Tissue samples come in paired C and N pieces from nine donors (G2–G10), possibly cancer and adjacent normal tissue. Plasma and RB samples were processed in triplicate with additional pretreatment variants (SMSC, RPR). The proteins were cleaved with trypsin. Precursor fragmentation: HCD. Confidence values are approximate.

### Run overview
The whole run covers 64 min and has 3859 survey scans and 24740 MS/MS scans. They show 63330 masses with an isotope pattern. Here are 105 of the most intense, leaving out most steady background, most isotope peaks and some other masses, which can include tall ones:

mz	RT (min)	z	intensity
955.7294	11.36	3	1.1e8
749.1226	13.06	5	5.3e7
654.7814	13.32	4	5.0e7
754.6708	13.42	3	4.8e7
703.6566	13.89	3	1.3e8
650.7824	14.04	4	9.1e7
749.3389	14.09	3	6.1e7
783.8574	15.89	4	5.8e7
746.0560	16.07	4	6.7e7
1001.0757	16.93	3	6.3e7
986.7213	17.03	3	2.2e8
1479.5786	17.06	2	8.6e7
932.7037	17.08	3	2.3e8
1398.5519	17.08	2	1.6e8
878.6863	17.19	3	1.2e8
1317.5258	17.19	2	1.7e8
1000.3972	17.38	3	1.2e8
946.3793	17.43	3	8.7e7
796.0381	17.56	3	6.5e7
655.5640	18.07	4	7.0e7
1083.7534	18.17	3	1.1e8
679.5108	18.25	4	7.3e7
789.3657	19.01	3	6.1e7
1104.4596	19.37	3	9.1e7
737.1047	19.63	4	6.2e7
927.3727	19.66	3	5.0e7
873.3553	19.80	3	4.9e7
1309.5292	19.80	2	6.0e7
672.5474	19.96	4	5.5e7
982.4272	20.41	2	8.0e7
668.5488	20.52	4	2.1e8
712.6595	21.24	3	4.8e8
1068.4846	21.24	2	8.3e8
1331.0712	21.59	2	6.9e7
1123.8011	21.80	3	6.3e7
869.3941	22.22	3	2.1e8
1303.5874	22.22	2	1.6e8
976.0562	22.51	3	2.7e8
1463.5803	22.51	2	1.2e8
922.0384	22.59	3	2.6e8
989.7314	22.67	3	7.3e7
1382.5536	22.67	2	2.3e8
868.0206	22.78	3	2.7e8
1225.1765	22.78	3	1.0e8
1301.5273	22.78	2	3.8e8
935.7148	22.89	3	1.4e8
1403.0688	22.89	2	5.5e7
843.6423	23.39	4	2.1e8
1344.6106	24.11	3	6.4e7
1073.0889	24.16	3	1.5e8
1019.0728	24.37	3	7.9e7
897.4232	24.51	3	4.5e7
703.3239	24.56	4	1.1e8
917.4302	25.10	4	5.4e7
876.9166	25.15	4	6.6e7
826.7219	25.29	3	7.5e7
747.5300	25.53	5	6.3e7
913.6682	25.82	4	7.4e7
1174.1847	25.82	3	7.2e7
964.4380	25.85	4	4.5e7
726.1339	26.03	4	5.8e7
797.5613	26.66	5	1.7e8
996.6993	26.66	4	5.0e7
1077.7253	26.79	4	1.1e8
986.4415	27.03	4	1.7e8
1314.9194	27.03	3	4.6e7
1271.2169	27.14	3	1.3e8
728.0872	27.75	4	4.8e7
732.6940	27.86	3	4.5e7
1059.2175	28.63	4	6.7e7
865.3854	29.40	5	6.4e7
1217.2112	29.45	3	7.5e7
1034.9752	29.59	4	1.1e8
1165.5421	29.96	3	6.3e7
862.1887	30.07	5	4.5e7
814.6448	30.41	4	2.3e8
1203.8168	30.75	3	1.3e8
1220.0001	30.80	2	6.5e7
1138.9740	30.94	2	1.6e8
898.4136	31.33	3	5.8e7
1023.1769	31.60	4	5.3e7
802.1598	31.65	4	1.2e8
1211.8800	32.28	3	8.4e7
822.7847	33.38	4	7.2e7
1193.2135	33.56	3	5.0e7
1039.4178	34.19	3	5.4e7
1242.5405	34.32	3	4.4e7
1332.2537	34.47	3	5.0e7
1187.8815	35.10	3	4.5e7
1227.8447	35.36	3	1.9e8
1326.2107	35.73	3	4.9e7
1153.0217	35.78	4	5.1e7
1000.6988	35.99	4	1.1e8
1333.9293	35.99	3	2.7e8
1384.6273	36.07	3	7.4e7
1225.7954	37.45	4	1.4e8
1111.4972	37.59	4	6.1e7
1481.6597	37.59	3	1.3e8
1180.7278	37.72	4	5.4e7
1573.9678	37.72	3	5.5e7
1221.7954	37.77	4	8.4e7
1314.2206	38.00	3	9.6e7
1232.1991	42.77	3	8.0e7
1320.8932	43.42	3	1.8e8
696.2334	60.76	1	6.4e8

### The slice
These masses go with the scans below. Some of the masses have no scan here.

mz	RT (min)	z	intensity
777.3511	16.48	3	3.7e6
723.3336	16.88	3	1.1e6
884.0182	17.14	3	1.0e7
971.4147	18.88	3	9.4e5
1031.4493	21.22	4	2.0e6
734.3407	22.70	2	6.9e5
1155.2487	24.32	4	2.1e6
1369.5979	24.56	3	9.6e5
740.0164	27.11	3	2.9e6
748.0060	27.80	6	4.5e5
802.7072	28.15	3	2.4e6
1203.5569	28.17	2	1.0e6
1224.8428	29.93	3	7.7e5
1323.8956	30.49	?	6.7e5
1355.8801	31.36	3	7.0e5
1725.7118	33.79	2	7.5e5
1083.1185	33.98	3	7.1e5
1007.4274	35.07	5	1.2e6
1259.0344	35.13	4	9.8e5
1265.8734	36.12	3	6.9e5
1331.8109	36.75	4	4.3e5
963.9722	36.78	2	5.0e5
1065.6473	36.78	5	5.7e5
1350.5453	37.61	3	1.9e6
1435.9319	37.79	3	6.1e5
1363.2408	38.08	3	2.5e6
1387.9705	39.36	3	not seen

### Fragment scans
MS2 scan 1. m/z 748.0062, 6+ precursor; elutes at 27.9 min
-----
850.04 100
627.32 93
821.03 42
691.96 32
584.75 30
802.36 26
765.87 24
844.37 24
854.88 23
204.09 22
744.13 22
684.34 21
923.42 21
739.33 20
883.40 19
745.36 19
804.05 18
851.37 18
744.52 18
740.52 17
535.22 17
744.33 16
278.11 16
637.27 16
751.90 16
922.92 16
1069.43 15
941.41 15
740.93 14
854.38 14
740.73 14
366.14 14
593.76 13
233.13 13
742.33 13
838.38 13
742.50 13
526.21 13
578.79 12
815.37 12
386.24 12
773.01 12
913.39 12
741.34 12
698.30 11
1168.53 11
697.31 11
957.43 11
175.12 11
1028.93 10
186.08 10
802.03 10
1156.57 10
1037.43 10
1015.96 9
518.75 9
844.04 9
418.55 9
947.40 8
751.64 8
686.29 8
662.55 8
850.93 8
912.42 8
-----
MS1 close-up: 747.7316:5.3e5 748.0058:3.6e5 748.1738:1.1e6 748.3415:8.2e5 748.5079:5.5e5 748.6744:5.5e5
Fragment matches: y4 = 386.24, y11 = 1156.57, y11²⁺ = 578.79, y12²⁺ = 627.32, y12³⁺ = 418.55, y13²⁺ = 684.34, y14²⁺ = 765.87, y22³⁺ = 804.05, b17²⁺ = 1037.43, b17³⁺ = 691.96, b24³⁺ = 947.40, b17-NH3²⁺ = 1028.93
ID: QIHM[+15.9949]VHKPDDDTDM[+15.9949]YNTPYTYNAGLYNPPYSAQSHPAAK
Est. probability: 60%
Other possibilities: none in contention

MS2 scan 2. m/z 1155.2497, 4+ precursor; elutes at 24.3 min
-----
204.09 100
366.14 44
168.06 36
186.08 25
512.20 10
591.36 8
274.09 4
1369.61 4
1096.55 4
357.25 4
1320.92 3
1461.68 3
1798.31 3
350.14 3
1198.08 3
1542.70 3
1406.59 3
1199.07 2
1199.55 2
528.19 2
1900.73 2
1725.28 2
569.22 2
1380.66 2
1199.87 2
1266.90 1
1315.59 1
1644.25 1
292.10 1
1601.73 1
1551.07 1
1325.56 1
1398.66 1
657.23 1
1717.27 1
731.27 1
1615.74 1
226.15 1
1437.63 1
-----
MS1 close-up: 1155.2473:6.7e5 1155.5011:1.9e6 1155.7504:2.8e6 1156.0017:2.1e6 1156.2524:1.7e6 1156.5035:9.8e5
Fragment matches: nothing assigned
ID: unassigned

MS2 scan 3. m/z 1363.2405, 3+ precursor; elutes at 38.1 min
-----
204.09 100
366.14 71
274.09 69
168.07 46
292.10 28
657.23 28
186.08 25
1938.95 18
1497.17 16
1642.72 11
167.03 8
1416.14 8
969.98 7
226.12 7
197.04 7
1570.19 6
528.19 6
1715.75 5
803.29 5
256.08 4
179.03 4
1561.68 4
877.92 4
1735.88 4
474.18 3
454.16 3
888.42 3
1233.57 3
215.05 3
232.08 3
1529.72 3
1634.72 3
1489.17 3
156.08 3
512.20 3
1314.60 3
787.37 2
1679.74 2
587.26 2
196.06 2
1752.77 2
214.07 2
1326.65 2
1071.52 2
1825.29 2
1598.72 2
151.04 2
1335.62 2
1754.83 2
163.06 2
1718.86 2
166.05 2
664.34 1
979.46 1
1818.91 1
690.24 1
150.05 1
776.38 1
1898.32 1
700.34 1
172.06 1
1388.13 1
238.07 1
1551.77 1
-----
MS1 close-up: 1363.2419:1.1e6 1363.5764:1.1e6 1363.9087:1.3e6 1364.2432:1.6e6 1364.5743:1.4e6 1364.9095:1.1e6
Fragment matches: y1 = 156.08, y4 = 474.18, y5 = 587.26, y6 = 700.34, y7 = 787.37, y8 = 888.42, y12 = 1326.65, y14 = 1551.77, y14²⁺ = 776.38, ox HexNAc-2H2O = 168.07, ox HexNAc-H2O = 186.08, ox HexNAc = 204.09, ox NeuAc-H2O = 274.09, ox NeuAc = 292.10, ox HexHexNAc = 366.14, ox HexHexNAcFuc = 512.20, ox Hex2HexNAc = 528.19, ox HexHexNAcNeuAc = 657.23, Y1²⁺ = 969.98, Y2²⁺ = 1071.52, Y4²⁺ = 1233.57, Y5²⁺ = 1314.60, Y0 = 1735.88, Y1 = 1938.95, int PQ = 226.12, int PQPQNV = 664.34
ID: ALPQPQN[+2350.8304]VTSLLGC[+57.0215]TH at M+1
Est. probability: 90%
Other possibilities: none in contention

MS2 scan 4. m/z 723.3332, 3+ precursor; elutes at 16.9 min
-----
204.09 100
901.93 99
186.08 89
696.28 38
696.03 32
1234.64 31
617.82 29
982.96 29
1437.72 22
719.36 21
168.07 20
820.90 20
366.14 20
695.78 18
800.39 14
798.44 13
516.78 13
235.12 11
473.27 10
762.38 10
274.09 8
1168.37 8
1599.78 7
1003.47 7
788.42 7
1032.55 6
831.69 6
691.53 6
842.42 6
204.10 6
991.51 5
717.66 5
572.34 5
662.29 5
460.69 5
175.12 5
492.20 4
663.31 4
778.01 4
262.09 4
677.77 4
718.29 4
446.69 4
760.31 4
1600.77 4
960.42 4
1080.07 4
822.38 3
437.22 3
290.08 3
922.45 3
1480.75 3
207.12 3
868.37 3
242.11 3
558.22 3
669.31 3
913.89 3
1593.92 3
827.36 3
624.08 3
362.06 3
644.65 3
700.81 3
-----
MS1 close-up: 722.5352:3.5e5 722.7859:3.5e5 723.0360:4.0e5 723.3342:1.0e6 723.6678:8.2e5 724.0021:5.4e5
Fragment matches: y4 = 473.27, y5 = 572.34, y7 = 798.44, y9 = 1032.55, y9²⁺ = 516.78, b4 = 437.22, b6 = 663.31, b7 = 762.38, ox HexNAc-2H2O = 168.07, ox HexNAc-H2O = 186.08, ox HexNAc = 204.09, ox HexHexNAc = 366.14, Y0²⁺ = 617.82, Y1²⁺ = 719.36, Y0 = 1234.64, Y1 = 1437.72, int PH-CO = 207.12, int PH = 235.12
ID: TTPHPEVPQTK with O-linked sugar of composition HexNAc3Hex2 (+933.344 Da) (unlocalised)
Est. probability: 90%
Other possibilities: none in contention

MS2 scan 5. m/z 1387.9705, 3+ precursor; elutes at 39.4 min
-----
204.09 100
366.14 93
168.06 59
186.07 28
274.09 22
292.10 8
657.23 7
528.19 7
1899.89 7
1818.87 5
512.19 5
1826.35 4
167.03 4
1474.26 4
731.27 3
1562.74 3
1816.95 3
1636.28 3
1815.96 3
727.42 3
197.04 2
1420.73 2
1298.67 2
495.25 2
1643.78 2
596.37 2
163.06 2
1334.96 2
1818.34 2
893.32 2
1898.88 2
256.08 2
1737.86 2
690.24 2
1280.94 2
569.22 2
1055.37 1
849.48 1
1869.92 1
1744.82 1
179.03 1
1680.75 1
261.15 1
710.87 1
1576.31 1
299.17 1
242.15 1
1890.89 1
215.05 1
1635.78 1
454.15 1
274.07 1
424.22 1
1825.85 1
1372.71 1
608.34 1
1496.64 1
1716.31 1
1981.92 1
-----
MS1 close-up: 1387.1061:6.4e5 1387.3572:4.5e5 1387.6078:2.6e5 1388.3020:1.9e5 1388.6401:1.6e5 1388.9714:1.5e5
Fragment matches: nothing assigned
ID: unassigned

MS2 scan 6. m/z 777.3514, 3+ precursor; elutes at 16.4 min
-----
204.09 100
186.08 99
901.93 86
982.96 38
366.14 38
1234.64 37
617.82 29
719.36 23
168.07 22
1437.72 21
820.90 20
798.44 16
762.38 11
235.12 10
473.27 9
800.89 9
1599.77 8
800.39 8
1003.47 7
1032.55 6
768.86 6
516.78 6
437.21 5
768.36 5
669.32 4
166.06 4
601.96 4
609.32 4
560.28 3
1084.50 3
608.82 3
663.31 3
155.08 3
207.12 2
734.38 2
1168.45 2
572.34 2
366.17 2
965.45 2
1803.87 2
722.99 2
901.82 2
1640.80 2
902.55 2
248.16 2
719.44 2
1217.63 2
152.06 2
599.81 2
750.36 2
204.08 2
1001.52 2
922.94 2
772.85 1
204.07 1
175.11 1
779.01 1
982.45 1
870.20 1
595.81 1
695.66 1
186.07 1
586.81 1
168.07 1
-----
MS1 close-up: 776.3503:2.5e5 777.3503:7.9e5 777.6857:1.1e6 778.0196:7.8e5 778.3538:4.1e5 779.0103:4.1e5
Fragment matches: y2 = 248.16, y4 = 473.27, y5 = 572.34, y7 = 798.44, y9 = 1032.55, y9²⁺ = 516.78, b4 = 437.21, b6 = 663.31, b7 = 762.38, a2 = 175.11, a7 = 734.38, ox HexNAc-2H2O = 168.07, ox HexNAc-H2O = 186.08, ox HexNAc = 204.09, ox HexHexNAc = 366.14, Y0²⁺ = 617.82, Y1²⁺ = 719.36, Y0 = 1234.64, Y1 = 1437.72, int PH-CO = 207.12, int PH = 235.12, int PHPEV = 560.28
ID: TTPHPEVPQTK and O-linked sugar of composition HexNAc3Hex3 (+1095.397 Da), position not fixed by the fragments
Est. probability: 90%
Other possibilities: none in contention

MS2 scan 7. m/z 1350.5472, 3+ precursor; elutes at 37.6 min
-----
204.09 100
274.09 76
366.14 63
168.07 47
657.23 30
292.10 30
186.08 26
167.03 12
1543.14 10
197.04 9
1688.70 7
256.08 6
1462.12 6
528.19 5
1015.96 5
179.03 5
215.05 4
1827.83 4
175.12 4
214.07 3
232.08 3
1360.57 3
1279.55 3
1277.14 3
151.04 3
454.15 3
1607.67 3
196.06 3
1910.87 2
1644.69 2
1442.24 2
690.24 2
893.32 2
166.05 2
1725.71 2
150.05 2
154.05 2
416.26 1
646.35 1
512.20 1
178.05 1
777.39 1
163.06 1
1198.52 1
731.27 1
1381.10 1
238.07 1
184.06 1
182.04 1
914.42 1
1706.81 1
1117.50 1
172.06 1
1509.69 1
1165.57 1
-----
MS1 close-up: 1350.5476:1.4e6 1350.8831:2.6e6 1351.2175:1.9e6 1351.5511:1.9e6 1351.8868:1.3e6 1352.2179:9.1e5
Fragment matches: y1 = 175.12, y3 = 416.26, y5 = 646.35, y6 = 777.39, ox HexNAc-2H2O = 168.07, ox HexNAc-H2O = 186.08, ox HexNAc = 204.09, ox NeuAc-H2O = 274.09, ox NeuAc = 292.10, ox HexHexNAc = 366.14, ox HexHexNAcFuc = 512.20, ox Hex2HexNAc = 528.19, ox HexHexNAcNeuAc = 657.23, Y0²⁺ = 914.42, Y1²⁺ = 1015.96, Y2²⁺ = 1117.50, Y3²⁺ = 1198.52, Y4²⁺ = 1279.55, Y5²⁺ = 1360.57, Y0 = 1827.83
ID: GTFTDC[+57.0215]ALAN[+2221.7878]MTEQIR
Est. probability: 90%
Other possibilities: none in contention

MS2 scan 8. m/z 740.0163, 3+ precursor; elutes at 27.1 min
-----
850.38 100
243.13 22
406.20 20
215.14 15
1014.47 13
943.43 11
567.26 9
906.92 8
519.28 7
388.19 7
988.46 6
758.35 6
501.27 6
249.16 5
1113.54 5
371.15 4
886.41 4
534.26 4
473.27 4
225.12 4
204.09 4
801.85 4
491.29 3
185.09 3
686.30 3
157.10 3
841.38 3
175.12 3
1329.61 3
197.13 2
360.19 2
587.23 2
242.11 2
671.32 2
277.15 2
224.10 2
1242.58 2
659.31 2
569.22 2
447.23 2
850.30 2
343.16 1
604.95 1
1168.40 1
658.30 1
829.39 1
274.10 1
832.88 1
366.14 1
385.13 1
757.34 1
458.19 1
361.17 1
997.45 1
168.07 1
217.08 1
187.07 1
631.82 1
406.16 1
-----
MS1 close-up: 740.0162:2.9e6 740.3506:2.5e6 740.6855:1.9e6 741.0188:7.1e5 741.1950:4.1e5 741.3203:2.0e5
Fragment matches: y1 = 175.12, y3 = 360.19, y4 = 447.23, y5 = 534.26, y6 = 671.32, y7 = 758.35, y8 = 829.39, y9 = 886.41, y10 = 943.43, y11 = 1014.47, y12 = 1113.54, y13 = 1242.58, y14 = 1329.61, y17²⁺ = 801.85, y18²⁺ = 850.38, y19²⁺ = 906.92, y19³⁺ = 604.95, y20²⁺ = 988.46, y20³⁺ = 659.31, b2 = 243.13, b3 = 406.20, b4 = 519.28, y11-NH3 = 997.45, y18-H2O²⁺ = 841.38, b2-H2O = 225.12, b3-H2O = 388.19, b4-H2O = 501.27, a2 = 215.14, a4 = 491.29, int PS-CO = 157.10, int PS = 185.09, int GE = 187.07, int ES = 217.08, int PSG-H2O = 224.10, int PSG = 242.11, int LY-CO = 249.16, int SGE = 274.10, int LY = 277.15, int PSGE = 371.15, int PSGES = 458.19, int PSGESE = 587.23
ID: ELYIPSGESEVAGGASHSSGQR
Est. probability: 99%
Other possibilities: none in contention

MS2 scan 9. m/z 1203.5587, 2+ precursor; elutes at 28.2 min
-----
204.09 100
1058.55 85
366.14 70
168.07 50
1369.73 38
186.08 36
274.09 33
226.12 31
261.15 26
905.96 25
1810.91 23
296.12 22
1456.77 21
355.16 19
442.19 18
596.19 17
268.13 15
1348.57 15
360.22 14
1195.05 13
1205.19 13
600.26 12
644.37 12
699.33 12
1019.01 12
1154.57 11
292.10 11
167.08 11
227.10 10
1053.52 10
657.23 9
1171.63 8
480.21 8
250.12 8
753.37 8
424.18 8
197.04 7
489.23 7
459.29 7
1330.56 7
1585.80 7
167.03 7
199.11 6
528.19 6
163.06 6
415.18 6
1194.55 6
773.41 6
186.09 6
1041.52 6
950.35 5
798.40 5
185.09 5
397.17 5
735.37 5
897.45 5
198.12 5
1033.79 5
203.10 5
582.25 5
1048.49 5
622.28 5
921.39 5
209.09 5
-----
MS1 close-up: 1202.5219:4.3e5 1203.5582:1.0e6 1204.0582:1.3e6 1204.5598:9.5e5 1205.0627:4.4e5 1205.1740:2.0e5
Fragment matches: y2 = 261.15, y3 = 360.22, y4 = 459.29, y6 = 644.37, y7 = 773.41, y10 = 1058.55, y11 = 1171.63, y13 = 1369.73, y14 = 1456.77, y15 = 1585.80, y17 = 1810.91, y17²⁺ = 905.96, y19²⁺ = 1019.01, b2 = 203.10, b5 = 596.19, b8 = 950.35, b12 = 1348.57, y10-NH3 = 1041.52, y17-NH3²⁺ = 897.45, y20-H3PO4²⁺ = 1053.52, b2-H2O = 185.09, b12-H2O = 1330.56, p-H3PO4²⁺ = 1154.57, p-H2O²⁺ = 1194.55, p-NH3²⁺ = 1195.05, int EPQ = 355.16, int ESPT = 415.18, int PQES = 442.19, int PSTEGQ = 600.26
ID: TTS[+79.9663]PEPQESPTLPSTEGQVVNK
Est. probability: 95%
Other possibilities: none in contention

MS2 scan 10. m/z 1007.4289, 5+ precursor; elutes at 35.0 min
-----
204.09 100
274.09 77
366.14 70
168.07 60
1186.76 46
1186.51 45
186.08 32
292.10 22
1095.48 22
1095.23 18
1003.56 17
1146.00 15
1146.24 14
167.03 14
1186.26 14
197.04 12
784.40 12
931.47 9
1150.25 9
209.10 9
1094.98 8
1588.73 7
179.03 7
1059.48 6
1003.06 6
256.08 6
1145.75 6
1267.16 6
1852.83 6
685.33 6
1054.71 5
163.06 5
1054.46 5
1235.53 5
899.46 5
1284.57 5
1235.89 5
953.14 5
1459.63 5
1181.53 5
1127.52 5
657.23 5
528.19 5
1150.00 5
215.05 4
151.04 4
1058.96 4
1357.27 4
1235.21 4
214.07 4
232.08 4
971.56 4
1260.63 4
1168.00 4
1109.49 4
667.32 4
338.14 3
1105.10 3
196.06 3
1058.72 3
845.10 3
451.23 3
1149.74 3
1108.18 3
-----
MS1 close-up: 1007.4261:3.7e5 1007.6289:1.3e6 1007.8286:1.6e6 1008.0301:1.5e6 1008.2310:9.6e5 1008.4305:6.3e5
Fragment matches: b2 = 209.10, b3 = 338.14, b4 = 451.23, b6 = 685.33, b7 = 784.40, b8 = 931.47, b11 = 1260.63, b6-H2O = 667.32, ox HexNAc-2H2O = 168.07, ox HexNAc-H2O = 186.08, ox HexNAc = 204.09, ox NeuAc-H2O = 274.09, ox NeuAc = 292.10, ox HexHexNAc = 366.14, ox Hex2HexNAc = 528.19, ox HexHexNAcNeuAc = 657.23, Y1³⁺ = 1059.48, Y1+Fuc³⁺ = 1108.18, Y4³⁺ = 1235.21, Y1²⁺ = 1588.73
ID: HAELSFVFLTDGVTGN[+2059.7349]DSLHESAHSM[+15.9949]R
Est. probability: 90%
Other possibilities: none in contention

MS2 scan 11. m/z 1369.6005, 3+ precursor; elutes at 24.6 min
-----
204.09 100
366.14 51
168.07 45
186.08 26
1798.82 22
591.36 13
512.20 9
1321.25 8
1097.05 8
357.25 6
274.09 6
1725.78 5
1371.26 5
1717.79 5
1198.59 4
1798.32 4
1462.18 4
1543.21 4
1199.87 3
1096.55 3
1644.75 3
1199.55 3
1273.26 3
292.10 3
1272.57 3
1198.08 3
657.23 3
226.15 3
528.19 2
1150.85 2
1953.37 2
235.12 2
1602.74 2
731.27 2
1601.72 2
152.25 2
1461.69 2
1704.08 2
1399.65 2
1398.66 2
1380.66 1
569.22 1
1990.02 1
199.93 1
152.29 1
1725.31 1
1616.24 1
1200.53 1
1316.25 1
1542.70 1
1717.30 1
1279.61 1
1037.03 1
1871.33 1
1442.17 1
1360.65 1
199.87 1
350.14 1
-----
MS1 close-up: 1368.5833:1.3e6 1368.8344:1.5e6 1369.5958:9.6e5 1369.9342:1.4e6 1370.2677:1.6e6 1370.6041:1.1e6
Fragment matches: nothing assigned
ID: unidentified

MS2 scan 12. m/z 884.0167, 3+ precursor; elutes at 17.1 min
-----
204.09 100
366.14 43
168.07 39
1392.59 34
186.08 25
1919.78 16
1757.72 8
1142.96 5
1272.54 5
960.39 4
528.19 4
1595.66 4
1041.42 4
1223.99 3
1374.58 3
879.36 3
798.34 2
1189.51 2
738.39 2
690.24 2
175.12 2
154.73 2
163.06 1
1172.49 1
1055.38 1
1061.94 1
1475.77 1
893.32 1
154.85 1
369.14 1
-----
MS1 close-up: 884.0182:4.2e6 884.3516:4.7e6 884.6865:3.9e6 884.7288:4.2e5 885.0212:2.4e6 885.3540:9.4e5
Fragment matches: nothing assigned
ID: unknown

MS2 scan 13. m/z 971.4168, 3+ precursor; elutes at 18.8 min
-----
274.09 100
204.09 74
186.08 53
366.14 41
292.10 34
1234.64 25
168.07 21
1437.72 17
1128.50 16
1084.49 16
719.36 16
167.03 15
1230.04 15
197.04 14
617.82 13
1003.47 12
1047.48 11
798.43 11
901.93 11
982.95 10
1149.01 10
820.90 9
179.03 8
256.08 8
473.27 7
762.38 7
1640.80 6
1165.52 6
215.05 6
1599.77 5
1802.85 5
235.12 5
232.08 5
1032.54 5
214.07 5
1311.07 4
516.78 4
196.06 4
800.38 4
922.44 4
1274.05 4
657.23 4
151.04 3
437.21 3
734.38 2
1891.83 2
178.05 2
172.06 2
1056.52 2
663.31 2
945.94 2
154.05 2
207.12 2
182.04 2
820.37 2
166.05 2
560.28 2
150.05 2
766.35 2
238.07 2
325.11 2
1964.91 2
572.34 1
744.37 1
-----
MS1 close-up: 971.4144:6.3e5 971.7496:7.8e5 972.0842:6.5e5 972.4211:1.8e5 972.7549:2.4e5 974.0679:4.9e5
Fragment matches: y4 = 473.27, y5 = 572.34, y7 = 798.43, y9 = 1032.54, y9²⁺ = 516.78, b4 = 437.21, b6 = 663.31, b7 = 762.38, b7-H2O = 744.37, a7 = 734.38, ox HexNAc-2H2O = 168.07, ox HexNAc-H2O = 186.08, ox HexNAc = 204.09, ox NeuAc-H2O = 274.09, ox NeuAc = 292.10, ox HexHexNAc = 366.14, Y0²⁺ = 617.82, ox HexHexNAcNeuAc = 657.23, Y1²⁺ = 719.36, Y0 = 1234.64, Y1 = 1437.72, int PH-CO = 207.12, int PH = 235.12, int PHPEV = 560.28
ID: TTPHPEVPQTK plus O-linked sugar of composition HexNAc3Hex3NeuAc2 (+1677.587 Da), site not determined
Est. probability: 90%
Other possibilities: none in contention

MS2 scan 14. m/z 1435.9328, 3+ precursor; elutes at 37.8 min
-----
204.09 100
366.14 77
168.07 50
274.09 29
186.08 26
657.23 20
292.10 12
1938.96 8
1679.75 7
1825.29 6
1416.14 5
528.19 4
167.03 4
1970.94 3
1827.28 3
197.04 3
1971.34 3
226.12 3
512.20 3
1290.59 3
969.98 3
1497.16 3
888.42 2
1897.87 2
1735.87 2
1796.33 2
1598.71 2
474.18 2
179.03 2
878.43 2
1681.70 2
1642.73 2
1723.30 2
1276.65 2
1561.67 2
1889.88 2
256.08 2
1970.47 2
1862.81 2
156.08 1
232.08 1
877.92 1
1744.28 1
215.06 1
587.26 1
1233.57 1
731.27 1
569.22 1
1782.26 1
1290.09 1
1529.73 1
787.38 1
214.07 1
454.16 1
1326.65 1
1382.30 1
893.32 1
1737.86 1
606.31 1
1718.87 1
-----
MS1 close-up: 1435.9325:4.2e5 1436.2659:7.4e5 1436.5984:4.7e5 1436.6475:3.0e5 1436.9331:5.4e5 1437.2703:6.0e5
Fragment matches: y1 = 156.08, y4 = 474.18, y5 = 587.26, y7 = 787.38, y8 = 888.42, y12 = 1326.65, ox HexNAc-2H2O = 168.07, ox HexNAc-H2O = 186.08, ox HexNAc = 204.09, ox NeuAc-H2O = 274.09, ox NeuAc = 292.10, ox HexHexNAc = 366.14, ox Hex2HexNAc = 528.19, ox HexHexNAcNeuAc = 657.23, Y1²⁺ = 969.98, Y4²⁺ = 1233.57, Y0 = 1735.87, Y1 = 1938.96, int PQ = 226.12
ID: ALPQPQNVTSLLGC[+57.0215]TH with an N-glycan of about 2570 Da, composition not settled
Est. probability: 90%
Other possibilities: none in contention

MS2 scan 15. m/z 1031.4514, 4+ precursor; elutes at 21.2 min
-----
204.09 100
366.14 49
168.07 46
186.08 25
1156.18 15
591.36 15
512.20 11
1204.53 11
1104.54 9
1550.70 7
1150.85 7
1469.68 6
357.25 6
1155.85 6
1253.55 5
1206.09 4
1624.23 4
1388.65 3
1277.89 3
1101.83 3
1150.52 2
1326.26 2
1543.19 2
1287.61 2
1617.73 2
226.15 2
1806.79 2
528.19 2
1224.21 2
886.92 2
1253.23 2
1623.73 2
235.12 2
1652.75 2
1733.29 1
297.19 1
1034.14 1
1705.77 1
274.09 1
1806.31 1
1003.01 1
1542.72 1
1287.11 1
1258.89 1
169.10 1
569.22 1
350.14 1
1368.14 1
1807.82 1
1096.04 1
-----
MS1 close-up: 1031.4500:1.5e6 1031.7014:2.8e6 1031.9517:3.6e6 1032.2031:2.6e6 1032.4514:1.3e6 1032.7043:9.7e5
Fragment matches: y3 = 357.25, y5 = 591.36, b2 = 169.10, b3 = 297.19, ox HexNAc-2H2O = 168.07, ox HexNAc-H2O = 186.08, ox HexNAc = 204.09, ox HexHexNAc = 366.14, ox HexHexNAcFuc = 512.20, ox Hex2HexNAc = 528.19, Y0²⁺ = 1003.01, Y1²⁺ = 1104.54, Y2²⁺ = 1206.09, Y3²⁺ = 1287.11, Y4²⁺ = 1368.14, int PK = 226.15, int PH = 235.12, int DPH = 350.14, Y3²⁺ 13C = 1287.61
ID: APKPVEM[+15.9949]VENSTDPHPIK plus an N-glycan near 2118 Da; its composition is open
Est. probability: 90%
Other possibilities: none in contention

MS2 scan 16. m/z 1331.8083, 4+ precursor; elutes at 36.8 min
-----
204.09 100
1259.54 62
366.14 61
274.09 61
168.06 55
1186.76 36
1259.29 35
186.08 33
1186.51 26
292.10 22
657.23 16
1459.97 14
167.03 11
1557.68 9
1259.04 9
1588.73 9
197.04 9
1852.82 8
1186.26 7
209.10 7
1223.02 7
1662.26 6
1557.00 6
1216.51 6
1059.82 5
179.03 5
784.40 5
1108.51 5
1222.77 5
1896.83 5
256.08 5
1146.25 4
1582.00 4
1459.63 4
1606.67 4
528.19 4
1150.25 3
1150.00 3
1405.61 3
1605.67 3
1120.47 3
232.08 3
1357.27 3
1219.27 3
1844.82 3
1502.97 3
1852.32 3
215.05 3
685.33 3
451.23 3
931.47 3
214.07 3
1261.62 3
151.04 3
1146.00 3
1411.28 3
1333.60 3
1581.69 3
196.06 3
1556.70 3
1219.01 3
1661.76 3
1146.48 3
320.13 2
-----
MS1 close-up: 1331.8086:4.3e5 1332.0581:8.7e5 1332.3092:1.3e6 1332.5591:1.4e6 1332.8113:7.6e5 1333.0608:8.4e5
Fragment matches: b2 = 209.10, b4 = 451.23, b6 = 685.33, b7 = 784.40, b8 = 931.47, b3-H2O = 320.13, ox HexNAc-2H2O = 168.06, ox HexNAc-H2O = 186.08, ox HexNAc = 204.09, ox NeuAc-H2O = 274.09, ox NeuAc = 292.10, ox HexHexNAc = 366.14, ox Hex2HexNAc = 528.19, ox HexHexNAcNeuAc = 657.23, Y1²⁺ = 1588.73, Y1+Fuc²⁺ = 1661.76, Y4²⁺ = 1852.32, Y1+Fuc²⁺ 13C = 1662.26, Y4²⁺ 13C = 1852.82
ID: HAELSFVFLTDGVTGN[+2350.8304]DSLHESAHSM[+15.9949]R
Est. probability: 90%
Other possibilities: none in contention

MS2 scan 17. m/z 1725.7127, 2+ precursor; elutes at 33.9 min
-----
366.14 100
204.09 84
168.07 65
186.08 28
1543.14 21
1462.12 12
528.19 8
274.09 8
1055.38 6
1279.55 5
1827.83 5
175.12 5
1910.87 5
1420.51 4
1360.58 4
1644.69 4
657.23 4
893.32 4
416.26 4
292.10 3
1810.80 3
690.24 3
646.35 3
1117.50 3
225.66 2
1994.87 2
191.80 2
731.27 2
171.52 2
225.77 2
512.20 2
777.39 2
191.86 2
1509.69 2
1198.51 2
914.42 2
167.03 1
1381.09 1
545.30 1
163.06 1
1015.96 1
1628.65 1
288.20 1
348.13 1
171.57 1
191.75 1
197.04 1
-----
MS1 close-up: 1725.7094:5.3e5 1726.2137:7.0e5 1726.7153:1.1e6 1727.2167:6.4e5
Fragment matches: y1 = 175.12, y2 = 288.20, y3 = 416.26, y4 = 545.30, y5 = 646.35, y6 = 777.39, ox HexNAc-2H2O = 168.07, ox HexNAc-H2O = 186.08, ox HexNAc = 204.09, ox HexHexNAc = 366.14, ox Hex2HexNAc = 528.19, Y0²⁺ = 914.42, Y1²⁺ = 1015.96, Y2²⁺ = 1117.50, Y4²⁺ = 1279.55, Y5²⁺ = 1360.58, Y0 = 1827.83
ID: GTFTDC[+57.0215]ALANMTEQIR, glycosylated (about 1623 Da of glycan, composition uncertain)
Est. probability: 90%
Other possibilities: none in contention

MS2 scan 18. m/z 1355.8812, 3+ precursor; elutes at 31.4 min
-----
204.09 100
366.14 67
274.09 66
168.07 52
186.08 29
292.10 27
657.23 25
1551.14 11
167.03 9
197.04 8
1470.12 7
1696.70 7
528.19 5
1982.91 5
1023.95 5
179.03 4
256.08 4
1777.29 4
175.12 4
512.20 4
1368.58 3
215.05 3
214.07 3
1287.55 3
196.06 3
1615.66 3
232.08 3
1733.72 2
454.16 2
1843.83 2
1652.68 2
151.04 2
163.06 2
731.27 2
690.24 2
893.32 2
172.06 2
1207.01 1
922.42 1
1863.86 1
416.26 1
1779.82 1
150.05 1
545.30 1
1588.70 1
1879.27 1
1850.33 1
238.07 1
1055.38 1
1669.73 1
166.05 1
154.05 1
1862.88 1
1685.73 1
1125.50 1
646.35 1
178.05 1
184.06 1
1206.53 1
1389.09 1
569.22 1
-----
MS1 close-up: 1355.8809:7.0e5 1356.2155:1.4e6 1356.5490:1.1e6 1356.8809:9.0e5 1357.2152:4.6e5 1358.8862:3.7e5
Fragment matches: y1 = 175.12, y3 = 416.26, y4 = 545.30, y5 = 646.35, y14 = 1685.73, b15 = 1669.73, b15-NH3 = 1652.68, ox HexNAc-2H2O = 168.07, ox HexNAc-H2O = 186.08, ox HexNAc = 204.09, ox NeuAc-H2O = 274.09, ox NeuAc = 292.10, ox HexHexNAc = 366.14, ox HexHexNAcFuc = 512.20, ox Hex2HexNAc = 528.19, ox HexHexNAcNeuAc = 657.23, Y0²⁺ = 922.42, Y1²⁺ = 1023.95, Y2²⁺ = 1125.50, Y3²⁺ = 1206.53, Y4²⁺ = 1287.55, Y5²⁺ = 1368.58, Y0 = 1843.83
ID: GTFTDC[+57.0215]ALAN[+2221.7878]M[+15.9949]TEQIR
Est. probability: 90%
Other possibilities: none in contention

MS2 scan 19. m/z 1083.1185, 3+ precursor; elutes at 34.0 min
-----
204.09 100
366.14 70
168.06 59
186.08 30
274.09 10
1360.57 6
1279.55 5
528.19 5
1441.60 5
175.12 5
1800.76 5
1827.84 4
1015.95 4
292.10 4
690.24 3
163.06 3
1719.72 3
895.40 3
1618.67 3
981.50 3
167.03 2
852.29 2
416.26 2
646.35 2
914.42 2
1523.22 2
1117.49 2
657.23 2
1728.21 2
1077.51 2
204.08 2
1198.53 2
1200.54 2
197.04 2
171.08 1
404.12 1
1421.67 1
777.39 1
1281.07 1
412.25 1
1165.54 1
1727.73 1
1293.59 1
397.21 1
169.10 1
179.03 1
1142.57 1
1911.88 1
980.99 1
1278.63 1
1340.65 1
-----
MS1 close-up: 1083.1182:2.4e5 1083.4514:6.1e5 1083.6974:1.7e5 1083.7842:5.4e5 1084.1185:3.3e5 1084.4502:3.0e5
Fragment matches: y1 = 175.12, y3 = 416.26, y5 = 646.35, y6 = 777.39, y12 = 1421.67, ox HexNAc-2H2O = 168.06, ox HexNAc-H2O = 186.08, ox HexNAc = 204.09, ox HexHexNAc = 366.14, ox Hex2HexNAc = 528.19, Y0²⁺ = 914.42, Y1²⁺ = 1015.95, Y2²⁺ = 1117.49, Y3²⁺ = 1198.53, Y4²⁺ = 1279.55, Y5²⁺ = 1360.57, Y0 = 1827.84
ID: GTFTDC[+57.0215]ALANMTEQIR carrying about 1420 Da of N-glycan of unsettled composition
Est. probability: 90%
Other possibilities: none in contention

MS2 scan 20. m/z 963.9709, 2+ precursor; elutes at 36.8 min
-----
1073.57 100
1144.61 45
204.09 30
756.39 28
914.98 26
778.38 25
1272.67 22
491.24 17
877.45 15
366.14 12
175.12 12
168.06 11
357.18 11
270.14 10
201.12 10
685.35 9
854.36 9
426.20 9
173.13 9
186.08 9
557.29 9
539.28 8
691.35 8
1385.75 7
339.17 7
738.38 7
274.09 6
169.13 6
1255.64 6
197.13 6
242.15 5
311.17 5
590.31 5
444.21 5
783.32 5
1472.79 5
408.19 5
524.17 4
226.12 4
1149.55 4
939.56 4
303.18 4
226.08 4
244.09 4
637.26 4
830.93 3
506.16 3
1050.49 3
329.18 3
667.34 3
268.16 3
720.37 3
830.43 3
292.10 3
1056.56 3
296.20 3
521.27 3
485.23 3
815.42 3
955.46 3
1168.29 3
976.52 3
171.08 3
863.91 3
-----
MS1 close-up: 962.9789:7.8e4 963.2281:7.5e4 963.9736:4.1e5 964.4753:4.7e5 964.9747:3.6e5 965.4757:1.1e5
Fragment matches: y1 = 175.12, y2 = 303.18, y4 = 491.24, y5 = 590.31, y6 = 691.35, y7 = 778.38, y8 = 877.45, y9 = 976.52, y10 = 1073.57, y11 = 1144.61, y12 = 1272.67, y13 = 1385.75, y14 = 1472.79, y16²⁺ = 863.91, b2 = 201.12, b7 = 783.32, b8 = 854.36, b10 = 1050.49, b11 = 1149.55, y12-NH3 = 1255.64, b3-H3PO4 = 270.14, b4-H3PO4 = 357.18, b5-H3PO4 = 444.21, b5-H2O = 524.17, b6-H3PO4 = 557.29, b6-H2O = 637.26, b7-H3PO4 = 685.35, b8-H3PO4 = 756.39, a2 = 173.13, p-H3PO4²⁺ = 914.98, p-NH3²⁺ = 955.46, int PV-CO = 169.13, int PV = 197.13, int LQ = 242.15, int APV = 268.16, int PVV = 296.20, int SLQ-H2O = 311.17, int SLQ = 329.18
ID: SLS[+79.9663]SSLQAPVVSTVGMQR
Est. probability: 70%
Other possibilities: SLSS[+79.9663]SLQAPVVSTVGMQR (25%)
The fragments leave the site open.

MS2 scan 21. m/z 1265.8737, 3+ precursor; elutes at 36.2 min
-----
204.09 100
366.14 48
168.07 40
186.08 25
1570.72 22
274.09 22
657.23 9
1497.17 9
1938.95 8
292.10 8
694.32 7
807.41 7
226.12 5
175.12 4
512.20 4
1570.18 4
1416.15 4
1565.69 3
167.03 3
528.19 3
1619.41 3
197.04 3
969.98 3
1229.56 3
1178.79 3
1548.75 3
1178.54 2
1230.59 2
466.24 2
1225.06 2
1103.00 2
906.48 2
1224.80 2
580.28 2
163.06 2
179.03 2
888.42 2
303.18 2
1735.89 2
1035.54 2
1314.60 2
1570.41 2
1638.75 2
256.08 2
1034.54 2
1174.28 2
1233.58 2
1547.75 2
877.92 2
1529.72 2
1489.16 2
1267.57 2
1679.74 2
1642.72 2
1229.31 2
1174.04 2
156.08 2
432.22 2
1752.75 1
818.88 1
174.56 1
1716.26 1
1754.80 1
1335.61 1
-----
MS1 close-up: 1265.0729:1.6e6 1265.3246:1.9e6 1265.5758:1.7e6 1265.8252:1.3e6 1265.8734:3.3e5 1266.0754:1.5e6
Fragment matches: nothing assigned
ID: none found

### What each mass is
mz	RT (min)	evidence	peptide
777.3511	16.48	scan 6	TTPHPEVPQTK with O-linked sugar of composition HexNAc3Hex3 (+1095.397 Da) (unlocalised)
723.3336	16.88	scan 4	TTPHPEVPQTK, carrying O-linked sugar of composition HexNAc3Hex2 (+933.344 Da) at an undetermined site
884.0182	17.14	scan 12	unknown
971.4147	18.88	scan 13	TTPHPEVPQTK with O-linked sugar of composition HexNAc3Hex3NeuAc2 (+1677.587 Da); the site is not settled
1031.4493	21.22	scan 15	APKPVEM[+15.9949]VENSTDPHPIK, glycosylated (about 2118 Da of glycan, composition uncertain)
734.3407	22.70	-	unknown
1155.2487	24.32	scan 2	unknown
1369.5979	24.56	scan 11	unknown
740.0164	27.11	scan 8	ELYIPSGESEVAGGASHSSGQR
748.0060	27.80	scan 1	QIHM[+15.9949]VHKPDDDTDM[+15.9949]YNTPYTYNAGLYNPPYSAQSHPAAK (uncertain)
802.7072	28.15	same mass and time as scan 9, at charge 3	TTS[+79.9663]PEPQESPTLPSTEGQVVNK
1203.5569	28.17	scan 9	TTS[+79.9663]PEPQESPTLPSTEGQVVNK
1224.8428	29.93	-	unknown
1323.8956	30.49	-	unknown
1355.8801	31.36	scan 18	GTFTDC[+57.0215]ALAN[+2221.7878]M[+15.9949]TEQIR
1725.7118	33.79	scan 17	GTFTDC[+57.0215]ALANMTEQIR, glycosylated (about 1623 Da of glycan, composition uncertain)
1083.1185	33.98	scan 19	GTFTDC[+57.0215]ALANMTEQIR carrying about 1420 Da of N-glycan of unsettled composition
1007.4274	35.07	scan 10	HAELSFVFLTDGVTGN[+2059.7349]DSLHESAHSM[+15.9949]R
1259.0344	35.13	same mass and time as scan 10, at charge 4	HAELSFVFLTDGVTGN[+2059.7349]DSLHESAHSM[+15.9949]R
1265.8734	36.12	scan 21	unknown
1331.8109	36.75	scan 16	HAELSFVFLTDGVTGN[+2350.8304]DSLHESAHSM[+15.9949]R
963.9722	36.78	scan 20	SLS[+79.9663]SSLQAPVVSTVGMQR (site uncertain)
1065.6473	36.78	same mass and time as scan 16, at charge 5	HAELSFVFLTDGVTGN[+2350.8304]DSLHESAHSM[+15.9949]R
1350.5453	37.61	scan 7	GTFTDC[+57.0215]ALAN[+2221.7878]MTEQIR
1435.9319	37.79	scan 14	ALPQPQNVTSLLGC[+57.0215]TH with an N-glycan of about 2570 Da, composition not settled
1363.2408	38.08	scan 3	ALPQPQN[+2350.8304]VTSLLGC[+57.0215]TH at M+1
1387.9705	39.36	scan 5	unknown